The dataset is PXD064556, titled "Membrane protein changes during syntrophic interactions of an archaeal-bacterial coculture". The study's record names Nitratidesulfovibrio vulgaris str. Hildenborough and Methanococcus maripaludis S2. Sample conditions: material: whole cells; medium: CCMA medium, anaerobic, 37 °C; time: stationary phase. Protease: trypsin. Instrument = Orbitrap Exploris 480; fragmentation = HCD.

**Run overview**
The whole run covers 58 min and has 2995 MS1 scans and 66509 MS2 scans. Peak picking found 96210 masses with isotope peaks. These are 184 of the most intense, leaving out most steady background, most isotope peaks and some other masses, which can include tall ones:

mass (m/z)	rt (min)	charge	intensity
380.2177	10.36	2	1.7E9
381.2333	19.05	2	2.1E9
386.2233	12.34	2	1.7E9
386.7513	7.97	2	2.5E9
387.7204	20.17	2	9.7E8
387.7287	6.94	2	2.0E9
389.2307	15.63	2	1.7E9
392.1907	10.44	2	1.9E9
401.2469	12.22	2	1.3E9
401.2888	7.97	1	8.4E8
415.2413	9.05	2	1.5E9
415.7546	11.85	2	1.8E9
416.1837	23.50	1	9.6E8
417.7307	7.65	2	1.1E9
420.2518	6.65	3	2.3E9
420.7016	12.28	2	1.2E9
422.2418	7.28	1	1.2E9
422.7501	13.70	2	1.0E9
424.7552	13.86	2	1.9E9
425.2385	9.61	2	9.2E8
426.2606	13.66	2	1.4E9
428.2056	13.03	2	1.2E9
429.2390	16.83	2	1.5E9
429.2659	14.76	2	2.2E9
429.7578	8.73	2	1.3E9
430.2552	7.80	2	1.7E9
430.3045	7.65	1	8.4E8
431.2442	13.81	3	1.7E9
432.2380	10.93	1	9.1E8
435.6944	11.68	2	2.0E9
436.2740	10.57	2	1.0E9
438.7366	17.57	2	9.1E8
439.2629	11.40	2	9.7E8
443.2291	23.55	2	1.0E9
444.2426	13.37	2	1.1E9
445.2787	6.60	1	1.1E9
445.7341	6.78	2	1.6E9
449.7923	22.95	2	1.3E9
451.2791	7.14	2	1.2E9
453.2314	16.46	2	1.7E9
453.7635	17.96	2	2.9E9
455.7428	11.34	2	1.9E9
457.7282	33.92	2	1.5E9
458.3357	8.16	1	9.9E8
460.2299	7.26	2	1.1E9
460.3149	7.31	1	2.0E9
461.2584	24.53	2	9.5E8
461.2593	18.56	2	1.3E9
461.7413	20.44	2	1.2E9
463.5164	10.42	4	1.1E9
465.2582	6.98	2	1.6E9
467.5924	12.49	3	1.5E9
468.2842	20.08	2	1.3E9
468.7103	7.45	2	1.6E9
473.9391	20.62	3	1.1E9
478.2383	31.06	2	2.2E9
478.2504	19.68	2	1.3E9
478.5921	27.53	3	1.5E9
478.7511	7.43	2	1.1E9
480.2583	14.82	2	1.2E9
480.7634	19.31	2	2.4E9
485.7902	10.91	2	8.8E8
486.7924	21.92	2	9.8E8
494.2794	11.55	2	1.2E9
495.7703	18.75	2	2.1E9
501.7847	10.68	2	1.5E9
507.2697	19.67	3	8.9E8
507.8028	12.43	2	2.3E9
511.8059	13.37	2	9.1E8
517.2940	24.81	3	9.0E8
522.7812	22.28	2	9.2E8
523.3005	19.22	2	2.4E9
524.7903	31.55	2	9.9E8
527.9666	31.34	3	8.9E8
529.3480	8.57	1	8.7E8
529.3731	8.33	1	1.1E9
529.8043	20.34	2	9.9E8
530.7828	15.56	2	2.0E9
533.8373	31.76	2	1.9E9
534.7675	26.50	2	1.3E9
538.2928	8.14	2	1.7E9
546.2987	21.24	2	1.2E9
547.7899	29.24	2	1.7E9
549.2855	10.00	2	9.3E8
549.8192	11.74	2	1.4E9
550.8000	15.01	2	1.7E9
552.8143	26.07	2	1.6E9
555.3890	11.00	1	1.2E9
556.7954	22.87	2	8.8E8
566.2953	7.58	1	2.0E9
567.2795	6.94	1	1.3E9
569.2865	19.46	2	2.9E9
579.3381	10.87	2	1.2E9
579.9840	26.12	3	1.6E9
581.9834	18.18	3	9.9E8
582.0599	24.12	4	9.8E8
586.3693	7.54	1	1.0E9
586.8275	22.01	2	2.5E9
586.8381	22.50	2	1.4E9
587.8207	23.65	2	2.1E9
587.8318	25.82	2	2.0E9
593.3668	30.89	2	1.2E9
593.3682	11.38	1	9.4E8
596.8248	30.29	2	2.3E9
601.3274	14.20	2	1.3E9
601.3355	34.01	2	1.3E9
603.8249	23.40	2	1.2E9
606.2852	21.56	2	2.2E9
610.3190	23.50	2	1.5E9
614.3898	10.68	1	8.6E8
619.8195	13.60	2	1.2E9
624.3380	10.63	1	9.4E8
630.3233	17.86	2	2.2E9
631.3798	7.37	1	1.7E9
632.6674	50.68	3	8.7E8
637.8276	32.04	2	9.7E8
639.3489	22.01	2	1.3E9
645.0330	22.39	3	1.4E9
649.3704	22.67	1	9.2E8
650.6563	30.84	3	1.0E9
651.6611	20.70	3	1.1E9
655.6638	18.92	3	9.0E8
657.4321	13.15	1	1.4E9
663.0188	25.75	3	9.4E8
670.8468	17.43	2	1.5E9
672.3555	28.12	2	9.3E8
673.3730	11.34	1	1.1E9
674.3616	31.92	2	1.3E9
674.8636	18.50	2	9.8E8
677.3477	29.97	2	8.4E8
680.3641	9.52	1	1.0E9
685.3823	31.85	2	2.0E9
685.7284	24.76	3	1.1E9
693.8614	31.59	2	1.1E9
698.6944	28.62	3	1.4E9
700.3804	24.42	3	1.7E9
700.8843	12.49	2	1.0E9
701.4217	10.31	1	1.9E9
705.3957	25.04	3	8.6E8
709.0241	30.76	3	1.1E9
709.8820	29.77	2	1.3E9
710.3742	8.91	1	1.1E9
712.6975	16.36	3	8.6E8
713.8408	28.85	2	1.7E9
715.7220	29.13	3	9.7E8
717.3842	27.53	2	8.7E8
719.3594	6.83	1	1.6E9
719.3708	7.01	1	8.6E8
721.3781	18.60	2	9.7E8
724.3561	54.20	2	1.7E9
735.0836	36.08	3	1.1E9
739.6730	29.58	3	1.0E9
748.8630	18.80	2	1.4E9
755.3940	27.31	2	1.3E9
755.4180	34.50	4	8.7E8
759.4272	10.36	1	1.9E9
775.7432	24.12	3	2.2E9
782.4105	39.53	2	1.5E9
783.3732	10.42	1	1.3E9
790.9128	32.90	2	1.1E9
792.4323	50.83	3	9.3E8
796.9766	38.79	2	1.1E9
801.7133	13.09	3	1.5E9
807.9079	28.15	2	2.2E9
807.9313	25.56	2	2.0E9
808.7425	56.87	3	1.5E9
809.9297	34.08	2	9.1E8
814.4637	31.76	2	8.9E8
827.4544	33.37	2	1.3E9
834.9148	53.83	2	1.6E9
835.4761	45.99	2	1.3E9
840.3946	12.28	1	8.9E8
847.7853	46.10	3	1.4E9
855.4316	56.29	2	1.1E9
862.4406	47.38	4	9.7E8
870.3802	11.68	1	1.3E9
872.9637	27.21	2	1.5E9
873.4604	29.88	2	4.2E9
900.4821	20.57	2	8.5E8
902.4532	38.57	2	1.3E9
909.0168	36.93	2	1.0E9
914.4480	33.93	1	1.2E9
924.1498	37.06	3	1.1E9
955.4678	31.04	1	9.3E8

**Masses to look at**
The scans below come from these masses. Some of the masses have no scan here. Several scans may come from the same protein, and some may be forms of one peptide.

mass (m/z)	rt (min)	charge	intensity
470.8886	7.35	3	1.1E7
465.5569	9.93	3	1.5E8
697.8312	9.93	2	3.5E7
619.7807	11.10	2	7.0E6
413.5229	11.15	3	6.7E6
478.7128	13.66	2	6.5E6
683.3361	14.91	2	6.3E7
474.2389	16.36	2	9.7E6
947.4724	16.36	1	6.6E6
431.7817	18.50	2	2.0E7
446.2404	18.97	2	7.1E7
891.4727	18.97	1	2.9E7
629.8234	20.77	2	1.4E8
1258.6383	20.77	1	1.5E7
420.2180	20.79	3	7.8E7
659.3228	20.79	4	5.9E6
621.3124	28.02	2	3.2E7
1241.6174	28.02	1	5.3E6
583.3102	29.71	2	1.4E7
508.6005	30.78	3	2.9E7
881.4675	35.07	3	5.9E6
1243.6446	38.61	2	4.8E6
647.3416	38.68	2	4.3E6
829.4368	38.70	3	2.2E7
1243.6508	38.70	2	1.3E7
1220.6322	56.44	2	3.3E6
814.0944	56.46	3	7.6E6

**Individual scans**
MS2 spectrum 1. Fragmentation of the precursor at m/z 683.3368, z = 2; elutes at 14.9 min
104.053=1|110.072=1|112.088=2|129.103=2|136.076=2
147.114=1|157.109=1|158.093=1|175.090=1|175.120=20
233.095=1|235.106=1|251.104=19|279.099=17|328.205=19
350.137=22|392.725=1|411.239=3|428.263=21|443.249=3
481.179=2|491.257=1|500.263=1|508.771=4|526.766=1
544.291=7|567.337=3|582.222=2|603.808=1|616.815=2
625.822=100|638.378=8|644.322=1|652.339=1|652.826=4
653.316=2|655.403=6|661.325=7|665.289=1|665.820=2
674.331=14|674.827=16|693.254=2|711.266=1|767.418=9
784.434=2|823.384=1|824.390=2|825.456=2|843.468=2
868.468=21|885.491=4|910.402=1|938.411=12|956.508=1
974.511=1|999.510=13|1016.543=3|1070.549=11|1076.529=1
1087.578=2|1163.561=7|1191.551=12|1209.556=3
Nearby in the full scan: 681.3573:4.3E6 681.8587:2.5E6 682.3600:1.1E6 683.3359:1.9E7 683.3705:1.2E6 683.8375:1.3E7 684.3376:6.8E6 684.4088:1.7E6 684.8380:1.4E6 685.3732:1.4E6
Match: DYAMTEARPGVR, 0.99
Source protein: Methyl-accepting chemotaxis protein (DVU_1884, Q72AV6, Nitratidesulfovibrio vulgaris)
Labelled peaks:
104.05	imm M
112.09	imm R-NH3
136.08	imm Y
157.11	y1-H2O
158.09	y1-NH3
175.12	y1
233.10	int MT
251.10	a2
279.10	b2
328.21	y6++
350.14	b3
392.73	y7++
411.24	y4-NH3
428.26	y4
443.25	y8++
481.18	b4
500.26	y9-NH3++
508.77	y9++
544.29	y10++
567.34	y5-NH3
582.22	b5
616.82	y11-H2O++
625.82	y11++
638.38	y6-NH3
655.40	y6
674.33	p-H2O++
674.83	p-NH3++
693.25	b6-H2O
711.27	b6
767.42	y7-NH3
784.43	y7
868.47	y8-NH3
885.49	y8
938.41	b8
999.51	y9-NH3
1016.54	y9
1070.55	y10-NH3
1087.58	y10
1163.56	a11
1191.55	b11

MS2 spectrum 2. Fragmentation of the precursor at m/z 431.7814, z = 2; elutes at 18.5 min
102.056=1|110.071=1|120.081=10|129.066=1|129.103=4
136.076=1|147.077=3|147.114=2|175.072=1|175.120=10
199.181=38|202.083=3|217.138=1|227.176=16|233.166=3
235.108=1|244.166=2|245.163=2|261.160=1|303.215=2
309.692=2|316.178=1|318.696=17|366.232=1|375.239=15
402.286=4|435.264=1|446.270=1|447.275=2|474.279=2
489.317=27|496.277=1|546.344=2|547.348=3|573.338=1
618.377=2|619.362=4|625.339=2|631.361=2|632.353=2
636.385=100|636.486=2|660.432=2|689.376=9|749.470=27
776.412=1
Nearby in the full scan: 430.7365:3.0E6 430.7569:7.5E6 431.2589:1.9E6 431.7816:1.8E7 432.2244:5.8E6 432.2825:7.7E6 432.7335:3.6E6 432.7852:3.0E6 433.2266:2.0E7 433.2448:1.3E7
Match: ILFSVKR, 0.99
Source protein: Methyl-accepting chemotaxis protein (DVU_1884, Q72AV6, Nitratidesulfovibrio vulgaris)
Labelled peaks:
120.08	imm F
175.12	y1
199.18	a2
227.18	b2
233.17	int LF-CO
235.11	int FS
245.16	y4++
261.16	int LF
303.22	y2
309.69	y5-H2O++
318.70	y5++
366.23	y6-H2O++
375.24	y6++
402.29	y3
489.32	y4
618.38	y5-H2O
619.36	y5-NH3
636.39	y5
749.47	y6

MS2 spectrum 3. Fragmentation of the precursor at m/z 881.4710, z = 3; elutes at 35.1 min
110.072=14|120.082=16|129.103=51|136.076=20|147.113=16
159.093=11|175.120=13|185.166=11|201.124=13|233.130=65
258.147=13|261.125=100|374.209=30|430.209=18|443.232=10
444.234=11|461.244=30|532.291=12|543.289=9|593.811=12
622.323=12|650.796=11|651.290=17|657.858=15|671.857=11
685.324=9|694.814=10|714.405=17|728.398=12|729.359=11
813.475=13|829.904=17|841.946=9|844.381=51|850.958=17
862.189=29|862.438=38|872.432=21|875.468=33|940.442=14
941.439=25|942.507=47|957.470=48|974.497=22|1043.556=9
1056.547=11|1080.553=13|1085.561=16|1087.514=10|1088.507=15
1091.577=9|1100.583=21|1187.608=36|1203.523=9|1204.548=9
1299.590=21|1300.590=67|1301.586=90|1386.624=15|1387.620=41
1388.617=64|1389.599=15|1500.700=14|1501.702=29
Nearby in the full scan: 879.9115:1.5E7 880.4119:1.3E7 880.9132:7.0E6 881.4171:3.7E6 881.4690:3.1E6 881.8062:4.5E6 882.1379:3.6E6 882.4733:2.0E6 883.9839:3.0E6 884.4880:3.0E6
Match: RGTDLGEDLKTGVLSGTPLAEAWQK, 0.99
Source protein: Methyl-accepting chemotaxis protein (DVU_1884, Q72AV6, Nitratidesulfovibrio vulgaris)
Labelled peaks:
129.10	y1-H2O
147.11	y1
159.09	imm W
258.15	y2-NH3
430.21	b4
444.23	y3-NH3
461.24	y3
532.29	y4
543.29	b5
593.81	b11++
622.32	b12++
671.86	b13++
728.40	b14++
729.36	b7
841.95	b17-H2O++
844.38	b8
850.96	b17++
875.47	p-H2O+++
940.44	b9-NH3
942.51	y8
957.47	b9
1043.56	y9
1085.56	b10
1091.58	b22++
1100.58	y10
1187.61	y11

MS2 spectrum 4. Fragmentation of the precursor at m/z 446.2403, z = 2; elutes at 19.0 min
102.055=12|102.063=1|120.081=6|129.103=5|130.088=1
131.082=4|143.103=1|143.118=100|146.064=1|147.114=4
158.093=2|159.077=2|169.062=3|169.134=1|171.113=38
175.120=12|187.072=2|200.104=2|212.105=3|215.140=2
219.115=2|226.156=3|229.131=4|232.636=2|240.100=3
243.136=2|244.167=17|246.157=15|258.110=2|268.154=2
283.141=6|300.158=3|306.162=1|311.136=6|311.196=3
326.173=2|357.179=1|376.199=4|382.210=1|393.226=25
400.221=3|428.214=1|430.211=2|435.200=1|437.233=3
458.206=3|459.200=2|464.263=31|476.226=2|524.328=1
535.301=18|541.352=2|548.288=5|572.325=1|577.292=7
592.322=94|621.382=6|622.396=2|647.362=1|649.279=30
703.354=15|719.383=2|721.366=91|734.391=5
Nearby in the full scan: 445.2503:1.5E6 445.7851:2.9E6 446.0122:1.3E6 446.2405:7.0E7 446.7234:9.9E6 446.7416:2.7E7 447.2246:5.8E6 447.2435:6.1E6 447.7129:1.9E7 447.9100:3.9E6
Match: GLEGAAFAR, 0.99
Source protein: Methyl-accepting chemotaxis protein (DVU_1884, Q72AV6, Nitratidesulfovibrio vulgaris)
Labelled peaks:
102.06	imm E
120.08	imm F
143.12	a2
158.09	y1-NH3
159.08	int EG-CO
169.06	int EG-H2O
171.11	b2
175.12	y1
187.07	int EG
200.10	int GAA
215.14	int LE-CO
219.12	int AF
229.13	y2-NH3
232.64	y4++
240.10	int EGA-H2O
243.14	int LE
246.16	y2
258.11	int EGA
268.15	y5++
300.16	b3
357.18	b4
376.20	y3-NH3
393.23	y3
400.22	a5
428.21	b5
437.23	p-H2O++
464.26	y4
535.30	y5
592.32	y6
703.35	y7-H2O
721.37	y7

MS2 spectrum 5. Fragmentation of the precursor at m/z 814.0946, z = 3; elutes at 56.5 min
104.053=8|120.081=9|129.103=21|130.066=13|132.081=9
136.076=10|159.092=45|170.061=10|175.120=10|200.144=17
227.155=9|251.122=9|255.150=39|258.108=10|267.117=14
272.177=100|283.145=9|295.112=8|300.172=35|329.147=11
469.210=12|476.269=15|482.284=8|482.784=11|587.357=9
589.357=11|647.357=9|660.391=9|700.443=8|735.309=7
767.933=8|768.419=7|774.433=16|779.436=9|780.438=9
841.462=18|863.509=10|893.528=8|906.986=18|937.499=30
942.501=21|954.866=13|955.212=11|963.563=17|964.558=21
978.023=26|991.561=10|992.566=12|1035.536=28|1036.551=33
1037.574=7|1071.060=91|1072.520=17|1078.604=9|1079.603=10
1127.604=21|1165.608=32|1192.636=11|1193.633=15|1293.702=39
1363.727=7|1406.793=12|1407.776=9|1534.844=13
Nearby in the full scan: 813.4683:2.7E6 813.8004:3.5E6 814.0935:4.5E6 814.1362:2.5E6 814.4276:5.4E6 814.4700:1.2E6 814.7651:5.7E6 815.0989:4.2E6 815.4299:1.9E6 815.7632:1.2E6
Match: WLADAAMFGAIKEVYNAIGMLR, 0.99
Source protein: Methyl-accepting chemotaxis protein (DVU_1884, Q72AV6, Nitratidesulfovibrio vulgaris)
Labelled peaks:
104.05	imm M
120.08	imm F
136.08	imm Y
159.09	imm W
175.12	y1
258.11	int ADA
272.18	a2
300.17	b2
329.15	int ADAA
476.27	y4
589.36	y5
647.36	y11++
660.39	y6
767.93	y14++
774.43	y7
841.46	y15++
906.99	y16++
937.50	y8
942.50	y17++
978.02	y18++
1035.54	y19++
1071.06	y20++
1127.60	y21++
1165.61	y10
1293.70	y11
1406.79	y12
1534.84	y14
Probably mixed in: IPPETAGILAIAVNSGAYIAEIVR/3 at m/z 813.47, with y5 587.36, y6 700.44, b8 779.44, y7 863.51, b10 963.56, y9 991.56, y11 1192.64

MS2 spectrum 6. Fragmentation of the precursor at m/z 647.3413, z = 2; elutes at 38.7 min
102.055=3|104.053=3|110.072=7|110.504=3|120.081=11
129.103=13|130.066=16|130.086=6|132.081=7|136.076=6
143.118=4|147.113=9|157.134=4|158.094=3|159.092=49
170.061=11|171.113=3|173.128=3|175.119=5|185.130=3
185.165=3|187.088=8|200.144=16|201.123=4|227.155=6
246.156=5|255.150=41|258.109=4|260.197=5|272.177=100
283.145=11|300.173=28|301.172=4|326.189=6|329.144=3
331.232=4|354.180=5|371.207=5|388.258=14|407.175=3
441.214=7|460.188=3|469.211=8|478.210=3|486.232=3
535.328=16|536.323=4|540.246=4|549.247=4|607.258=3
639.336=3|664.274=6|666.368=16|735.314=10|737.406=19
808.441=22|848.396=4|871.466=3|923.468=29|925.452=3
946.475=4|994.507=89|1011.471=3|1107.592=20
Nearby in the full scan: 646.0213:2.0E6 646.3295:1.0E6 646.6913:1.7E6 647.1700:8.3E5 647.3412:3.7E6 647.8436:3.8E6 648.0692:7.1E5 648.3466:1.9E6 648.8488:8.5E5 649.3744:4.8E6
Against scan 5, the neutral mass is about 1146.59 Da lighter. Shared peaks include that scan's b2. Moved by the same mass: scan 5's y11 to 147.11 (y1 here), y12 to 260.20 (y2 here), y14 to 388.26 (y4 here).
Match: WLADAAMFGAIK, 0.99
Source protein: Methyl-accepting chemotaxis protein (DVU_1884, Q72AV6, Nitratidesulfovibrio vulgaris)
Labelled peaks:
104.05	imm M
120.08	imm F
129.10	y1-H2O
130.09	y1-NH3
147.11	y1
157.13	int LA-CO
159.09	imm W
185.13	int LA
258.11	int ADA
260.20	y2
272.18	a2
300.17	b2
329.14	int ADAA
331.23	y3
371.21	b3
388.26	y4
407.18	int AMFG
486.23	b4
535.33	y5
666.37	y6
737.41	y7
808.44	y8
923.47	y9
994.51	y10
1107.59	y11

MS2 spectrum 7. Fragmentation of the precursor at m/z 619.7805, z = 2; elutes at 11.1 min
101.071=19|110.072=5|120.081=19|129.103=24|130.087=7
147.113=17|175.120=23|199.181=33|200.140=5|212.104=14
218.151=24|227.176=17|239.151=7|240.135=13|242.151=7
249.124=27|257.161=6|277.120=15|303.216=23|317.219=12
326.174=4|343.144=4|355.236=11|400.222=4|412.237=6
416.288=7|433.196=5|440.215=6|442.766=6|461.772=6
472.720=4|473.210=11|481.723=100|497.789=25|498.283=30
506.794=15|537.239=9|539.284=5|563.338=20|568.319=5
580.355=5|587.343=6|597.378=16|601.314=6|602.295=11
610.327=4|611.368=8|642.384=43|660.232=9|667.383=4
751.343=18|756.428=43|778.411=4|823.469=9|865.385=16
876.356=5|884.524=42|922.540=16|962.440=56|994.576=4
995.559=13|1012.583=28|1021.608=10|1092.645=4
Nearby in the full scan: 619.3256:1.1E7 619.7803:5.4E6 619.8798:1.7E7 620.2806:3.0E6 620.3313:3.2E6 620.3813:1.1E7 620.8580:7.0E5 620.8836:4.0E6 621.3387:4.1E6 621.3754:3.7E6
Match: FEPNMSDDKR, 0.99
Source protein: Glycerol kinase (glpK, Q726H4, Nitratidesulfovibrio vulgaris)
Labelled peaks:
120.08	imm F
175.12	y1
249.12	a2
277.12	b2
303.22	y2
343.14	int PNM
433.20	y7++
472.72	y8-H2O++
473.21	y8-NH3++
481.72	y8++
537.24	y9-H2O++
602.30	y5-H2O
660.23	int PNMSDD
751.34	y6
865.39	y7
962.44	y8
Probably mixed in: LLQKNPEVVAK/2 at m/z 619.88, with y1 147.11, y2 218.15, b2 227.18, y3 317.22, b3 355.24, y4 416.29, b5 597.38, y6 642.38, y7 756.43, b7 823.47, y8 884.52, b8 922.54, y9 1012.58, b9 1021.61, b10 1092.65

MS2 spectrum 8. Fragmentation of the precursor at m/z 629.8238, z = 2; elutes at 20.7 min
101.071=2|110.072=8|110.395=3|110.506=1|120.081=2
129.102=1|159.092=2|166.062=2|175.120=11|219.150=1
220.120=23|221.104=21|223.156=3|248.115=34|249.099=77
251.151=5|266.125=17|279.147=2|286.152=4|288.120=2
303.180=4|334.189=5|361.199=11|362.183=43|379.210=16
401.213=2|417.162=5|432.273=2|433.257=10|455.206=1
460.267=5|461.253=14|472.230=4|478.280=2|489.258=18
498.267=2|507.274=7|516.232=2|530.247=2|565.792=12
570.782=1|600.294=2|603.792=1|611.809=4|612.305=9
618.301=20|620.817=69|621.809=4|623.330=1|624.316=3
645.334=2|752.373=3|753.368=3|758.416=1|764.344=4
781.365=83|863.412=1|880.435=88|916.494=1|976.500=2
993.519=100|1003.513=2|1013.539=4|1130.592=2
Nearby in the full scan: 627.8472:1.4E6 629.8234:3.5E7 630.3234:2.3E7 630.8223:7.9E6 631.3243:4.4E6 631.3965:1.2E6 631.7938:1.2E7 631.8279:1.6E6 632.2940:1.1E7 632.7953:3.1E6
Match: QHLVYEWQR, 0.99
Source protein: Glycerol kinase (glpK, Q726H4, Nitratidesulfovibrio vulgaris)
Labelled peaks:
101.07	a1
110.07	imm H
159.09	imm W
175.12	y1
223.16	int HL-CO
248.12	b2-H2O
249.10	b2-NH3
251.15	int HL
266.13	b2
286.15	y2-NH3
303.18	y2
361.20	b3-H2O
362.18	b3-NH3
379.21	b3
460.27	b4-H2O
461.25	b4-NH3
472.23	y3-NH3
478.28	b4
489.26	y3
565.79	y8++
600.29	y4-H2O
618.30	y4
620.82	p-H2O++
623.33	b5-H2O
624.32	b5-NH3
752.37	b6-H2O
764.34	y5-NH3
781.37	y5
863.41	y6-NH3
880.44	y6
976.50	y7-NH3
993.52	y7
Probably mixed in: FVPGTLTNPSAR/2 at m/z 630.35, with y6 645.33, y7 758.42, y9 916.49, y10 1013.54

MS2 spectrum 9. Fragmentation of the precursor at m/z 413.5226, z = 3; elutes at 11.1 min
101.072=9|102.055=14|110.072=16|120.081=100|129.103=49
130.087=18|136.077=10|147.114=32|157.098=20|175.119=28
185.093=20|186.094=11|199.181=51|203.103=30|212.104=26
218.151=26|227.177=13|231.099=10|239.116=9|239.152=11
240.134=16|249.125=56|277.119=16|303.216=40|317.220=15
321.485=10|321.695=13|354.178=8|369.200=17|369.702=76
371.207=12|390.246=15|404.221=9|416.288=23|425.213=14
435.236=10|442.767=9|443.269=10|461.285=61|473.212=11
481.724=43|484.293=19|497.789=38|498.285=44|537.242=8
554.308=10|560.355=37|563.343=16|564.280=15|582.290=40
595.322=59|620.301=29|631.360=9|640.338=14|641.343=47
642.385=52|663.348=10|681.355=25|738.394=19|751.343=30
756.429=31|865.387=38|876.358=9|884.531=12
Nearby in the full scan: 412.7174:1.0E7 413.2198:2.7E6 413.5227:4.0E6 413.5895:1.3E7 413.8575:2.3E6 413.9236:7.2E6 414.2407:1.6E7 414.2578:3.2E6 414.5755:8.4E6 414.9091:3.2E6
Same neutral mass as scan 7, at another charge and at about the same time. The peaks in common include scan 7's b2, y1, y2, y6, y7 and y8++.
Match: FEPNMSDDKR, 0.99
Source protein: Glycerol kinase (glpK, Q726H4, Nitratidesulfovibrio vulgaris)
Labelled peaks:
102.06	imm E
120.08	imm F
175.12	y1
249.13	a2
277.12	b2
303.22	y2
321.49	y8+++
473.21	y8-NH3++
481.72	y8++
537.24	y9-H2O++
620.30	y5
751.34	y6
865.39	y7
Probably mixed in: LLQKNPEVVAK/3 at m/z 413.59, with y1 147.11, y2 218.15, b2 227.18, y3 317.22, y4 416.29, y6 642.39, y7 756.43

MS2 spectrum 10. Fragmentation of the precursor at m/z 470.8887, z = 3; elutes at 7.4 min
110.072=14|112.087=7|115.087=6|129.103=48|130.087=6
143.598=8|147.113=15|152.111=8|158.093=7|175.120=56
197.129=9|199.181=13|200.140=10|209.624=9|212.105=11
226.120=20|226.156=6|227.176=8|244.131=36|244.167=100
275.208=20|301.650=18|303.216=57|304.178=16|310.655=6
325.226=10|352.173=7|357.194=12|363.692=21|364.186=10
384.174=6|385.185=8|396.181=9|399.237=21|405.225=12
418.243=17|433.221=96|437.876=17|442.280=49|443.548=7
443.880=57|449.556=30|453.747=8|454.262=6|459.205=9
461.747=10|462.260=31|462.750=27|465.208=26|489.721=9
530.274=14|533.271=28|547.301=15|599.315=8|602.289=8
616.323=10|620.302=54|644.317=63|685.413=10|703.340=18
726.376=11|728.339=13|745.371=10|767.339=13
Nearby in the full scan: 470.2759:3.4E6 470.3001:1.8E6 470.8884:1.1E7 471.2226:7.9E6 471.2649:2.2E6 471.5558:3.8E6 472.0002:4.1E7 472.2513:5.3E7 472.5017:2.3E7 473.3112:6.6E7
Relative to scan 9, the neutral mass is about 172.10 Da heavier. Recurring here: scan 9's y1, y2 and y5.
Match: RFEPNM[+15.9949]SDDKR, 0.99
Source protein: Glycerol kinase (glpK, Q726H4, Nitratidesulfovibrio vulgaris)
Labelled peaks:
112.09	imm R-NH3
143.60	y2-NH3++
152.11	y2++
158.09	y1-NH3
175.12	y1
209.62	y3++
212.11	int PN
244.13	int DK
301.65	y5-H2O++
303.22	y2
304.18	b2
310.66	y5++
352.17	y6-CH4SO++
384.17	y6++
396.18	b6++
405.23	a3
418.24	y3
433.22	b3
449.56	p-CH4SO+++
465.21	p-NH3+++
489.72	y8++
530.27	b4
533.27	y4
602.29	y5-H2O
616.32	a5
620.30	y5
644.32	b5
703.34	y6-CH4SO
767.34	y6

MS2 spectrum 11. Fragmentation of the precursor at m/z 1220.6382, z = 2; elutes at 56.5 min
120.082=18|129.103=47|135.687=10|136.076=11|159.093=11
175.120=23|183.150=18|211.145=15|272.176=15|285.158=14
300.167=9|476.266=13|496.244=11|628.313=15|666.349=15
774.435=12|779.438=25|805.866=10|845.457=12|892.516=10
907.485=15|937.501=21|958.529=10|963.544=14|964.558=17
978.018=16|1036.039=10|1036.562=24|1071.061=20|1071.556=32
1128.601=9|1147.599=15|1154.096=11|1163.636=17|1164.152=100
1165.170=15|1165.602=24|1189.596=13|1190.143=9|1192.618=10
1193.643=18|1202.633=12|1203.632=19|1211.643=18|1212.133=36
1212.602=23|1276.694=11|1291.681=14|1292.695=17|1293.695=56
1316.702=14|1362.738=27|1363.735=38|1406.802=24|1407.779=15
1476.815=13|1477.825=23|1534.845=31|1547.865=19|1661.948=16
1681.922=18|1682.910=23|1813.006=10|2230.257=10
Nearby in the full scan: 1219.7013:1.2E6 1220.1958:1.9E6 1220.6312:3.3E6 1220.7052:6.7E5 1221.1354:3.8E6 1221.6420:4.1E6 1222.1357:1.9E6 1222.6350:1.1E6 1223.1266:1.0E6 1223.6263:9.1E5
The same neutral mass as scan 5, in a different charge state and at about the same time. The peaks in common include that scan's y7, y8, y10, y11, y12, y14, y18++ and y20++.
Match: WLADAAMFGAIKEVYNAIGMLR, 0.99
Source protein: Methyl-accepting chemotaxis protein (DVU_1884, Q72AV6, Nitratidesulfovibrio vulgaris)
Labelled peaks:
120.08	imm F
136.08	imm Y
159.09	imm W
175.12	y1
272.18	a2
300.17	b2
476.27	y4
628.31	b6
774.44	y7
937.50	y8
978.02	y18++
1036.56	y9
1071.06	y20++
1071.56	y20++ 13C
1147.60	y10-H2O
1165.60	y10
1211.64	p-H2O++
1212.13	p-NH3++
1276.69	y11-NH3
1293.70	y11
1406.80	y12
1477.83	y13
1534.85	y14
1681.92	y15

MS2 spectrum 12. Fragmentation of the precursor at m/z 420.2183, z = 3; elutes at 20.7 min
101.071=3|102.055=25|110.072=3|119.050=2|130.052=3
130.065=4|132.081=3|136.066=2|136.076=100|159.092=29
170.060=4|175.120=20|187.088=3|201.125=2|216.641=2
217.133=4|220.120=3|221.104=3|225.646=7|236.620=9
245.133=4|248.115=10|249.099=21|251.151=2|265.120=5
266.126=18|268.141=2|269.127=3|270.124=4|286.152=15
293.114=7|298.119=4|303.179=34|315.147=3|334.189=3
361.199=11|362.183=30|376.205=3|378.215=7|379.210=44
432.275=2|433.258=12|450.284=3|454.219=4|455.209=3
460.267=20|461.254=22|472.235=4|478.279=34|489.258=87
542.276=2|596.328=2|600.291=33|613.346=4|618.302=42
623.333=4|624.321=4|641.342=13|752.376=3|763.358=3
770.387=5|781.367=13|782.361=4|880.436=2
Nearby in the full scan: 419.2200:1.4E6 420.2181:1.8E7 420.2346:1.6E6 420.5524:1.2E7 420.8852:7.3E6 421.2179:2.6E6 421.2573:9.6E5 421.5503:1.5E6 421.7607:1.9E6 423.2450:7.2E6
The same neutral mass as scan 8, in a different charge state and at about the same time. Recurring here: scan 8's b3, b4, y1, y2, y3, y4, y5 and y6.
Match: QHLVYEWQR, 0.99
Source protein: Glycerol kinase (glpK, Q726H4, Nitratidesulfovibrio vulgaris)
Labelled peaks:
101.07	a1
102.06	imm E
110.07	imm H
136.08	imm Y
159.09	imm W
175.12	y1
236.62	y3-NH3++
245.13	y3++
248.12	b2-H2O
249.10	b2-NH3
251.15	int HL
265.12	int YE-CO
266.13	b2
286.15	y2-NH3
293.11	int YE
303.18	y2
315.15	int WQ
361.20	b3-H2O
362.18	b3-NH3
379.21	b3
450.28	a4
460.27	b4-H2O
461.25	b4-NH3
472.24	y3-NH3
478.28	b4
489.26	y3
600.29	y4-H2O
613.35	a5
618.30	y4
623.33	b5-H2O
624.32	b5-NH3
641.34	b5
752.38	b6-H2O
763.36	y5-H2O
770.39	b6
781.37	y5
880.44	y6

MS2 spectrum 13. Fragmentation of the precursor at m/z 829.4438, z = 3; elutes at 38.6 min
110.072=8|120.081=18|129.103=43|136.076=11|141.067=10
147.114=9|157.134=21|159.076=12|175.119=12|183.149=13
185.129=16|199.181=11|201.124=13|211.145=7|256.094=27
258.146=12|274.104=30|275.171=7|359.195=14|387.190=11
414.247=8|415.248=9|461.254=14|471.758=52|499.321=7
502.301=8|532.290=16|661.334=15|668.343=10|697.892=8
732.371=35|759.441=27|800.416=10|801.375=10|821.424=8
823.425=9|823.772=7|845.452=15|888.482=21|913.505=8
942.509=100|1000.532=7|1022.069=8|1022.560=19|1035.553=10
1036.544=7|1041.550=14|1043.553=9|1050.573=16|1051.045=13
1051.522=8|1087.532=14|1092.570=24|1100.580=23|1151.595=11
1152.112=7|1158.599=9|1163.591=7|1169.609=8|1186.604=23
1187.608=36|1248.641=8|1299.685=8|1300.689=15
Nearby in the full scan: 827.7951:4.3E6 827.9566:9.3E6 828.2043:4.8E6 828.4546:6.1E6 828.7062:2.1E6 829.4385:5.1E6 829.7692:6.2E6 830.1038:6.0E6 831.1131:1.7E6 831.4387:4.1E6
Compared with scan 3, the neutral mass is about 156.08 Da lighter. The peaks in common include scan 3's y1, y3, y4, y8, y9, y10 and y11.
Match: GTDLGEDLKTGVLSGTPLAEAWQK, 0.90
Source protein: Methyl-accepting chemotaxis protein (DVU_1884, Q72AV6, Nitratidesulfovibrio vulgaris)
Labelled peaks:
129.10	y1-H2O
141.07	b2-H2O
147.11	y1
159.08	b2
183.15	int PL-CO
201.12	int LS
211.15	int PL
256.09	b3-H2O
258.15	y2-NH3
274.10	b3
275.17	y2
359.20	a4
387.19	b4
461.25	y3
471.76	y8++
532.29	y4
661.33	y5
668.34	int PLAEAW
732.37	y6
821.42	b17++
823.43	p-H2O+++
845.45	y7
942.51	y8
1041.55	y20-H2O++
1043.55	y9
1087.53	b11
1100.58	y10
1158.60	a12
1169.61	y11-H2O
1186.60	b12
1187.61	y11
1299.69	b13
1300.69	y12
Probably mixed in: AIEEPLRQIASNAGFEGSIVVER/3 at m/z 829.11, with y1 175.12, b2 185.13, y4 502.30, y7 759.44, y8 888.48, y9 1035.55, y10 1092.57

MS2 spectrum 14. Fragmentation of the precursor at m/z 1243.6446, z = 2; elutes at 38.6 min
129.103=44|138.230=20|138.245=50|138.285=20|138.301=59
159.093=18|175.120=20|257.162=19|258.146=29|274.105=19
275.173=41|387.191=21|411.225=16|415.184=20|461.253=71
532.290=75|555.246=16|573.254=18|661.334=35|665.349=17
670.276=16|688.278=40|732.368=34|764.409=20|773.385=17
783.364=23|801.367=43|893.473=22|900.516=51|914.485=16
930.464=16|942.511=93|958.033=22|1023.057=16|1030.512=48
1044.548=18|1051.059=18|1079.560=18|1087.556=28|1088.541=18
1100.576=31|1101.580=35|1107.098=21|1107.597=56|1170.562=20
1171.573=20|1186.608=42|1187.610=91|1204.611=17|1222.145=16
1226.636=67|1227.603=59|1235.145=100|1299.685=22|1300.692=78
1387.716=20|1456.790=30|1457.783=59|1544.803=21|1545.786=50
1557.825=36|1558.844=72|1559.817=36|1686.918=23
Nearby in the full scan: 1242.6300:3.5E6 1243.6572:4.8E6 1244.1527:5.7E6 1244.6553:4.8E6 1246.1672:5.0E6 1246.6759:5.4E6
The same neutral mass as scan 13, at another charge and at about the same time. The peaks in common include scan 13's y3, y4, y5, y6, y8, y10, y11 and y12.
Match: GTDLGEDLKTGVLSGTPLAEAWQK, 0.99
Source protein: Methyl-accepting chemotaxis protein (DVU_1884, Q72AV6, Nitratidesulfovibrio vulgaris)
Labelled peaks:
129.10	y1-H2O
159.09	imm W
257.16	y2-H2O
258.15	y2-NH3
274.11	b3
275.17	y2
387.19	b4
411.23	int PLAE
415.18	int DLGE
461.25	y3
532.29	y4
555.25	b6-H2O
573.25	b6
661.33	y5
670.28	b7-H2O
688.28	b7
732.37	y6
783.36	b8-H2O
801.37	b8
942.51	y8
1030.51	b10
1100.58	y10
1101.58	y10 13C
1107.10	y21++
1186.61	b12
1187.61	y11
1235.15	p-NH3++
1299.69	b13
1300.69	y12
1456.79	y14
1544.80	b16
1557.83	y15

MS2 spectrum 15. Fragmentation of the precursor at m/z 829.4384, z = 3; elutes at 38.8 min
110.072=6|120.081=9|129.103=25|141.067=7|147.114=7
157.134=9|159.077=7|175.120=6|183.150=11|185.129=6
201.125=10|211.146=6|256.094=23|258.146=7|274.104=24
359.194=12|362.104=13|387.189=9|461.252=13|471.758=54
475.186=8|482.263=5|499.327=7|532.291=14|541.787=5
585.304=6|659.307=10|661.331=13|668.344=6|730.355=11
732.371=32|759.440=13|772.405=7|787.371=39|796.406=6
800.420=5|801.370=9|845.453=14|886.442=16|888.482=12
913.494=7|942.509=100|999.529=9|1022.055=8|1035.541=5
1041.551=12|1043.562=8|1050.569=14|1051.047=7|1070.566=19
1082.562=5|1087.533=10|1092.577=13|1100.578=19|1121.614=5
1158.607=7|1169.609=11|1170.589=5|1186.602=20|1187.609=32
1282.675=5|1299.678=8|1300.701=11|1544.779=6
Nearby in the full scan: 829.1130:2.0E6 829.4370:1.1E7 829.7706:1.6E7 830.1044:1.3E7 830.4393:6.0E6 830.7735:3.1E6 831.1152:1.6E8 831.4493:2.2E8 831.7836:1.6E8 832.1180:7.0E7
The same precursor as scan 13 and at about the same time. Shared peaks include scan 13's y6, y7, y8, y8++, y9, y10, y11 and y12.
Match: GTDLGEDLKTGVLSGTPLAEAWQK, 0.99
Source protein: Methyl-accepting chemotaxis protein (DVU_1884, Q72AV6, Nitratidesulfovibrio vulgaris)
Labelled peaks:
129.10	y1-H2O
141.07	b2-H2O
147.11	y1
157.13	int LA-CO
159.08	b2
183.15	int PL-CO
185.13	int LA
201.13	int LS
211.15	int PL
256.09	b3-H2O
258.15	y2-NH3
274.10	b3
359.19	a4
387.19	b4
461.25	y3
471.76	y8++
482.26	int PLAEA
532.29	y4
541.79	y10-H2O++
585.30	y11-H2O++
661.33	y5
668.34	int PLAEAW
732.37	y6
801.37	b8
845.45	y7
913.49	b19++
942.51	y8
1022.06	y19++
1041.55	y20-H2O++
1043.56	y9
1050.57	y20++
1082.56	y10-H2O
1087.53	b11
1100.58	y10
1158.61	a12
1169.61	y11-H2O
1170.59	b23++
1186.60	b12
1187.61	y11
1282.68	b13-NH3
1299.68	b13
1300.70	y12
1544.78	b16
Probably mixed in: DMDLIALVGPNTGEGR/2 at m/z 829.42, with y1 175.12, b3 362.10, b4 475.19, b6 659.31, y7 730.36, y8 787.37, y9 886.44, y10 999.53, y11 1070.57

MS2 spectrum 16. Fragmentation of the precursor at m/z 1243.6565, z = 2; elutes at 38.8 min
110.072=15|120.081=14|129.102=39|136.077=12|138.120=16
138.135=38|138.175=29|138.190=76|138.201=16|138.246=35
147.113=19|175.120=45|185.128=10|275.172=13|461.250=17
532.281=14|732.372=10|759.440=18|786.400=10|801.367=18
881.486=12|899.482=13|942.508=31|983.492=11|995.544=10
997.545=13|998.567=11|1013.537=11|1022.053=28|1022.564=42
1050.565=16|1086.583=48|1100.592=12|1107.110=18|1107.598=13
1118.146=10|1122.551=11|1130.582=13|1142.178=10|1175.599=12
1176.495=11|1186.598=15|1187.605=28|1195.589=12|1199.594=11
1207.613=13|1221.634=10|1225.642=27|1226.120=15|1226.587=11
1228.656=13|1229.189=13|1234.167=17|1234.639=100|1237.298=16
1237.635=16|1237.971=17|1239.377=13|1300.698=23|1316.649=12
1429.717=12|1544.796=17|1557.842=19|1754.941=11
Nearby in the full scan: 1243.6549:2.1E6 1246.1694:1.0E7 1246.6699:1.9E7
The same neutral mass as scan 15, in a different charge state and at about the same time. The peaks in common include that scan's y4, y6, y8, y10, y11, y12, y19++ and y20++.
Match: GTDLGEDLKTGVLSGTPLAEAWQK, 0.99
Source protein: Methyl-accepting chemotaxis protein (DVU_1884, Q72AV6, Nitratidesulfovibrio vulgaris)
Labelled peaks:
129.10	y1-H2O
147.11	y1
275.17	y2
461.25	y3
532.28	y4
732.37	y6
801.37	b8
942.51	y8
1013.54	b21++
1022.05	y19++
1022.56	y19++ 13C
1050.57	y20++
1100.59	y10
1107.11	y21++
1186.60	b12
1187.61	y11
1234.64	p-H2O++
1300.70	y12
1544.80	b16
1557.84	y15
1754.94	b18

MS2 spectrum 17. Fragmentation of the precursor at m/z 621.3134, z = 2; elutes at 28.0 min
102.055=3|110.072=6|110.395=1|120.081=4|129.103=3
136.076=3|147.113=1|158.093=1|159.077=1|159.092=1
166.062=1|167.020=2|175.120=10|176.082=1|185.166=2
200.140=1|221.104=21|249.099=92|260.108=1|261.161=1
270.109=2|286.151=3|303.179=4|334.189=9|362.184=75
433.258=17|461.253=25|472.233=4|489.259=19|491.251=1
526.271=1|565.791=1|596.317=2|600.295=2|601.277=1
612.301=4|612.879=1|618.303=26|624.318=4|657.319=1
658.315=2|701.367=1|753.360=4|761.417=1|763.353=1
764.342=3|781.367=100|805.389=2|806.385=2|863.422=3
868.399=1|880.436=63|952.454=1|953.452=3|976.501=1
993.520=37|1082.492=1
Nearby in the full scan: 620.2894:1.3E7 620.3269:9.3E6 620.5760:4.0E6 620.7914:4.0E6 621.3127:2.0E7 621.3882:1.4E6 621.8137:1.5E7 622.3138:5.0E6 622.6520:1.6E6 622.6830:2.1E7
Compared with scan 8, this peptide measures about 17.02 Da lighter. Recurring here: that scan's y1, y2, y3, y4, y5, y6, y7 and y8++. Shifted by that mass: that scan's b2 to 249.10, b3 to 362.18, b4 to 461.25.
Match: [-17.0265]-QHLVYEWQR, 0.99
Source protein: Glycerol kinase (glpK, Q726H4, Nitratidesulfovibrio vulgaris)
Labelled peaks:
102.06	imm E
110.07	imm H
136.08	imm Y
158.09	y1-NH3
159.09	imm W
175.12	y1
221.10	a2
249.10	b2
286.15	y2-NH3
303.18	y2
334.19	a3
362.18	b3
433.26	a4
461.25	b4
472.23	y3-NH3
489.26	y3
565.79	y8++
600.30	y4-H2O
601.28	y4-NH3
612.30	p-H2O++
618.30	y4
624.32	b5
753.36	b6
763.35	y5-H2O
764.34	y5-NH3
781.37	y5
880.44	y6
976.50	y7-NH3
993.52	y7

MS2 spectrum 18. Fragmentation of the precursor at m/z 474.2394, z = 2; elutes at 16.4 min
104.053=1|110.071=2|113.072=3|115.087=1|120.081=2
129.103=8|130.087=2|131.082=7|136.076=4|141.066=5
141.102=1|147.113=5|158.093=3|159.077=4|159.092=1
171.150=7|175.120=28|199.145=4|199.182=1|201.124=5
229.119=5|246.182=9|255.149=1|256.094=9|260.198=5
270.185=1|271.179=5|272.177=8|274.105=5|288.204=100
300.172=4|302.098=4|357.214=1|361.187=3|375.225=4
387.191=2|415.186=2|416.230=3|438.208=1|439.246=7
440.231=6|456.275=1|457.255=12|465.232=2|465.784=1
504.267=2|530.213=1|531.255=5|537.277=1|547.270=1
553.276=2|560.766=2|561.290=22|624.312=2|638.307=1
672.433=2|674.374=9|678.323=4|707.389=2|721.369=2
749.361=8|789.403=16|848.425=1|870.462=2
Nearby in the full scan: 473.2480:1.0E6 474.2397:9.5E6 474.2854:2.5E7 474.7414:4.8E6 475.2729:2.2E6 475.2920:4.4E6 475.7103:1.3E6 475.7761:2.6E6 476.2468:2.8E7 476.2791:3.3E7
Relative to scan 15, the neutral mass is about 1538.83 Da lighter. The peaks in common include that scan's b2, b3, b4 and y1.
Match: GTDLGEDLK, 0.99
Source protein: Methyl-accepting chemotaxis protein (DVU_1884, Q72AV6, Nitratidesulfovibrio vulgaris)
Labelled peaks:
129.10	y1-H2O
130.09	y1-NH3
131.08	a2
141.07	b2-H2O
147.11	y1
159.08	b2
256.09	b3-H2O
260.20	y2
274.11	b3
302.10	int GED
357.21	y3-H2O
375.23	y3
387.19	b4
415.19	int DLGE
465.23	p-H2O++
504.27	y4
561.29	y5
674.37	y6
789.40	y7

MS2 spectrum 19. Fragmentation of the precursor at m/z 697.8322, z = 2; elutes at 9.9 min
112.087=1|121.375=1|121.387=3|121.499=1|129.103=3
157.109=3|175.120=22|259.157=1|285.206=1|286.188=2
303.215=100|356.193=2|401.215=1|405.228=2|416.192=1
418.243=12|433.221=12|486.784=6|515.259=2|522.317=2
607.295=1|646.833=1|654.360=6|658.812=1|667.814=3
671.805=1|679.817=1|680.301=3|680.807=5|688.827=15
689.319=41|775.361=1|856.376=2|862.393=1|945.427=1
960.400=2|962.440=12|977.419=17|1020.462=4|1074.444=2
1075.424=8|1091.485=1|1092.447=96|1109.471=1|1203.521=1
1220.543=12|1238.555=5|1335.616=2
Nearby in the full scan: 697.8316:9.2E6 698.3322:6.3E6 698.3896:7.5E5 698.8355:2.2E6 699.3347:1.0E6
Compared with scan 10, this peptide measures about 15.99 Da lighter. The peaks in common include that scan's b3, y1, y2 and y3.
Match: RFEPNMSDDKR, 0.99
Source protein: Glycerol kinase (glpK, Q726H4, Nitratidesulfovibrio vulgaris)
Labelled peaks:
112.09	imm R-NH3
157.11	y1-H2O
175.12	y1
285.21	y2-H2O
286.19	y2-NH3
303.22	y2
401.22	y3-NH3
405.23	a3
416.19	b3-NH3
418.24	y3
433.22	b3
515.26	y4-H2O
688.83	p-H2O++
689.32	p-NH3++
775.36	b6
862.39	b7
960.40	b8-NH3
962.44	y8
977.42	b8
1074.44	b9-H2O
1075.42	b9-NH3
1091.49	y9
1092.45	b9
1203.52	b10-NH3
1220.54	b10
1238.56	y10

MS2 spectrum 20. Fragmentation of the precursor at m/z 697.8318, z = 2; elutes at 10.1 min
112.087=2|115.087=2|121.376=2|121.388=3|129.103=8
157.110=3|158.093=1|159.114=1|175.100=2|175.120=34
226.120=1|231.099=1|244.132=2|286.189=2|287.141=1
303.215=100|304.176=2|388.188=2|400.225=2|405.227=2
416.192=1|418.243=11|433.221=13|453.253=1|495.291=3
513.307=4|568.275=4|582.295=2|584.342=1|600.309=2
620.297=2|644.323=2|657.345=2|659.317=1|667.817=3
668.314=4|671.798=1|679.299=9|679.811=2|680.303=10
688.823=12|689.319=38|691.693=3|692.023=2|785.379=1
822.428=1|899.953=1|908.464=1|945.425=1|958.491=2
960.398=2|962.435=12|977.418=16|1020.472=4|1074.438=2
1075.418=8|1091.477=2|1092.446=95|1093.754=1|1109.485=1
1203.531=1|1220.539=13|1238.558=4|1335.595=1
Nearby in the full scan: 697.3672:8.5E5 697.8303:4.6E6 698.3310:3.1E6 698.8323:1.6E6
Same precursor as scan 19 and at about the same time. Recurring here: that scan's b9, b10, y1, y2, y3, y8, y9 and y10.
Match: RFEPNMSDDKR, 0.99
Source protein: Glycerol kinase (glpK, Q726H4, Nitratidesulfovibrio vulgaris)
Labelled peaks:
112.09	imm R-NH3
157.11	y1-H2O
158.09	y1-NH3
175.12	y1
244.13	int DK
286.19	y2-NH3
303.22	y2
304.18	b2
388.19	b6++
400.23	y3-H2O
405.23	a3
416.19	b3-NH3
418.24	y3
433.22	b3
620.30	y5
644.32	b5
688.82	p-H2O++
689.32	p-NH3++
945.43	y8-NH3
960.40	b8-NH3
962.44	y8
977.42	b8
1074.44	b9-H2O
1075.42	b9-NH3
1091.48	y9
1092.45	b9
1203.53	b10-NH3
1220.54	b10
1238.56	y10

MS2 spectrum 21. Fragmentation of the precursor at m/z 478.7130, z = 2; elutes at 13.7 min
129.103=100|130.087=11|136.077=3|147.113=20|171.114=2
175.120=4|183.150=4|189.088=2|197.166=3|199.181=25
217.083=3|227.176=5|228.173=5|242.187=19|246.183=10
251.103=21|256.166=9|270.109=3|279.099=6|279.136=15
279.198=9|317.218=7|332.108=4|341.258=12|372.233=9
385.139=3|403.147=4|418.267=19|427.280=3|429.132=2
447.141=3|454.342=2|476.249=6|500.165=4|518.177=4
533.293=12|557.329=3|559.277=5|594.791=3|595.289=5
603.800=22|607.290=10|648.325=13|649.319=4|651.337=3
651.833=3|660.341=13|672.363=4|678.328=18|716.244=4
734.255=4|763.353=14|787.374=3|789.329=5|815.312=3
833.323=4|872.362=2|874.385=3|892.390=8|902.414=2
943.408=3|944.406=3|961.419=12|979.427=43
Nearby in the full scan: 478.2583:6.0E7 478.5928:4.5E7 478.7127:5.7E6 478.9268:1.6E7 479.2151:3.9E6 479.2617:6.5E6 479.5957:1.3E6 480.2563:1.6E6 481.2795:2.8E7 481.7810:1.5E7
Compared with scan 1, this peptide measures about 409.25 Da lighter. Shared peaks include that scan's b2 and y1. Moved by the same mass: that scan's y8 to 476.25 (y4 here), y9 to 607.29 (y5 here), y10 to 678.33 (y6 here).
Match: DYAMTEAR, 0.70; else other, 0.30
Source protein: Methyl-accepting chemotaxis protein (DVU_1884, Q72AV6, Nitratidesulfovibrio vulgaris), if the peptide is right
Labelled peaks:
136.08	imm Y
175.12	y1
251.10	a2
279.10	b2
476.25	y4
607.29	y5
678.33	y6

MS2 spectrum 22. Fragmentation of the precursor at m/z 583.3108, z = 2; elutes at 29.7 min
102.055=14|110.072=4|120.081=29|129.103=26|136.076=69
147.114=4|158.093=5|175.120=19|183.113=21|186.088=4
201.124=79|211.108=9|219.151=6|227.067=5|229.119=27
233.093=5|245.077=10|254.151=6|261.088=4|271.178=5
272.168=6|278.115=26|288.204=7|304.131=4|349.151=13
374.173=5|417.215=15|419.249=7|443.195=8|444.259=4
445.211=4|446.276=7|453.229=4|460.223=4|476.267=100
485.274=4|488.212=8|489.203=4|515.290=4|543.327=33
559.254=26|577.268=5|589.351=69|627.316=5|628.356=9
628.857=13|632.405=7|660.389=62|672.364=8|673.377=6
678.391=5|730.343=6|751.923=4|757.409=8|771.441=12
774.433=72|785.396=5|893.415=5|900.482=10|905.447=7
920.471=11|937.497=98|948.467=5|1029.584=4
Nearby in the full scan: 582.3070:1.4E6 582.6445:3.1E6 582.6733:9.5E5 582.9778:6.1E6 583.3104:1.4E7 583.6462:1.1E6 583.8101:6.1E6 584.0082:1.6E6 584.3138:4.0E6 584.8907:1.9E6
Against scan 11, the neutral mass is about 1274.65 Da lighter. The peaks in common include scan 11's y1, y4, y7 and y8.
Match: EVYNAIGMLR, 0.99
Source protein: Methyl-accepting chemotaxis protein (DVU_1884, Q72AV6, Nitratidesulfovibrio vulgaris)
Labelled peaks:
102.06	a1
136.08	imm Y
158.09	y1-NH3
175.12	y1
186.09	int NA
201.12	a2
211.11	b2-H2O
229.12	b2
271.18	y2-NH3
278.12	int YN
288.20	y2
349.15	int YNA
374.17	b3-H2O
419.25	y3
476.27	y4
488.21	b4-H2O
489.20	b4-NH3
559.25	b5-H2O
577.27	b5
589.35	y5
660.39	y6
730.34	b7-NH3
757.41	y7-NH3
774.43	y7
920.47	y8-NH3
937.50	y8
Probably mixed in: EDFVGGLKEVEPSALR/3 at m/z 582.64, with b2 245.08, y4 446.28, y5 543.33, y7 771.44, y8 900.48

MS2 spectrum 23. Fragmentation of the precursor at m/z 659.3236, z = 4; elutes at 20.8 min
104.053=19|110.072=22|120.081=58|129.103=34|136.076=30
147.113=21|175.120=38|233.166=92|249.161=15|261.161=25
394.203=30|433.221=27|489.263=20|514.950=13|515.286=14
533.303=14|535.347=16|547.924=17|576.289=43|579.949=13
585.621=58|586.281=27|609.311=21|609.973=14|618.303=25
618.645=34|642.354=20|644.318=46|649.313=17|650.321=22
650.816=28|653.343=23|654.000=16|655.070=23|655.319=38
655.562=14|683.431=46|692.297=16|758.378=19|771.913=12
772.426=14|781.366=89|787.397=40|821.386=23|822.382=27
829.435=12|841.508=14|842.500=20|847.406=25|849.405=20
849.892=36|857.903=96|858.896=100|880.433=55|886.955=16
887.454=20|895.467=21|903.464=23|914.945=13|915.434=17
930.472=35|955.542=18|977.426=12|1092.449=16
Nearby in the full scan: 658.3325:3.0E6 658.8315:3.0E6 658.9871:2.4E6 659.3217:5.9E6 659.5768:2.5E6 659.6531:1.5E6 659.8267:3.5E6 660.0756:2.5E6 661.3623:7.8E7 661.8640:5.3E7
Against scan 19, this peptide measures about 1239.62 Da heavier. Recurring here: scan 19's b3, b8, b9 and y1.
Match: RFEPNMSDDKRQHLVYEWQR, 0.99
Source protein: Glycerol kinase (glpK, Q726H4, Nitratidesulfovibrio vulgaris)
Labelled peaks:
104.05	imm M
110.07	imm H
120.08	imm F
136.08	imm Y
175.12	y1
433.22	b3
489.26	y3
514.95	y11+++
515.29	y11+++ 13C
547.92	b13+++
585.62	b14+++
618.30	y4
618.65	b15+++
644.32	b5
655.07	p-NH3++++
655.32	p-NH3++++ 13C
781.37	y5
821.39	b13++
829.44	y12++
880.43	y6
886.96	y13++
887.45	y13++ 13C
930.47	y14++
977.43	b8
1092.45	b9

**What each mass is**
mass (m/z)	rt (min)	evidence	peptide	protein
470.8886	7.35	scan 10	RFEPNM[+15.9949]SDDKR	glpK
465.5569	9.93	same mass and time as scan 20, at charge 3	RFEPNMSDDKR	glpK
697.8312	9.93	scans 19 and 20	RFEPNMSDDKR	glpK
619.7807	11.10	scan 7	FEPNMSDDKR	glpK
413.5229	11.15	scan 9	FEPNMSDDKR	glpK
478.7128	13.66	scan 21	DYAMTEAR (uncertain)	Methyl-accepting chemotaxis protein (Q72AV6), if the peptide is right
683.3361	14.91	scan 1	DYAMTEARPGVR	Methyl-accepting chemotaxis protein (Q72AV6)
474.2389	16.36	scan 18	GTDLGEDLK	Methyl-accepting chemotaxis protein (Q72AV6)
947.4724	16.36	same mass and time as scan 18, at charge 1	GTDLGEDLK	Methyl-accepting chemotaxis protein (Q72AV6)
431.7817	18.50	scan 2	ILFSVKR	Methyl-accepting chemotaxis protein (Q72AV6)
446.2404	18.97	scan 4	GLEGAAFAR	Methyl-accepting chemotaxis protein (Q72AV6)
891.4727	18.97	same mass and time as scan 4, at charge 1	GLEGAAFAR	Methyl-accepting chemotaxis protein (Q72AV6)
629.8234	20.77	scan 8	QHLVYEWQR	glpK
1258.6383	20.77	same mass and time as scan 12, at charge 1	QHLVYEWQR	glpK
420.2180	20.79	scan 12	QHLVYEWQR	glpK
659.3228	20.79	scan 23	RFEPNMSDDKRQHLVYEWQR	glpK
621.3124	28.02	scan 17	[-17.0265]-QHLVYEWQR	glpK
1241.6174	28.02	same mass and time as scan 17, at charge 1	[-17.0265]-QHLVYEWQR	glpK
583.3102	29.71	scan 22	EVYNAIGMLR	Methyl-accepting chemotaxis protein (Q72AV6)
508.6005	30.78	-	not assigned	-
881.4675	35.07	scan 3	RGTDLGEDLKTGVLSGTPLAEAWQK	Methyl-accepting chemotaxis protein (Q72AV6)
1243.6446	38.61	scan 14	GTDLGEDLKTGVLSGTPLAEAWQK	Methyl-accepting chemotaxis protein (Q72AV6)
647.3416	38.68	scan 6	WLADAAMFGAIK	Methyl-accepting chemotaxis protein (Q72AV6)
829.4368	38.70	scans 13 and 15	GTDLGEDLKTGVLSGTPLAEAWQK	Methyl-accepting chemotaxis protein (Q72AV6)
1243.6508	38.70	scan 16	GTDLGEDLKTGVLSGTPLAEAWQK	Methyl-accepting chemotaxis protein (Q72AV6)
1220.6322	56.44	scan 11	WLADAAMFGAIKEVYNAIGMLR	Methyl-accepting chemotaxis protein (Q72AV6)
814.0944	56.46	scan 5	WLADAAMFGAIKEVYNAIGMLR	Methyl-accepting chemotaxis protein (Q72AV6)

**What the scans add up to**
- Scans 1, 2, 3, 4, 5, 6, 11, 13, 14, 15, 16, 18 and 22: 9 peptides of Methyl-accepting chemotaxis protein (DVU_1884, Q72AV6, Nitratidesulfovibrio vulgaris). These scans cover residues 33-41, 60-93 and 133-163 of its 800 residues. Scan 21 may belong here too.
- Scans 7, 8, 9, 10, 12, 17, 19, 20 and 23: 4 peptides of Glycerol kinase (glpK, Q726H4, Nitratidesulfovibrio vulgaris). These scans cover residues 467-486 of its 497 residues.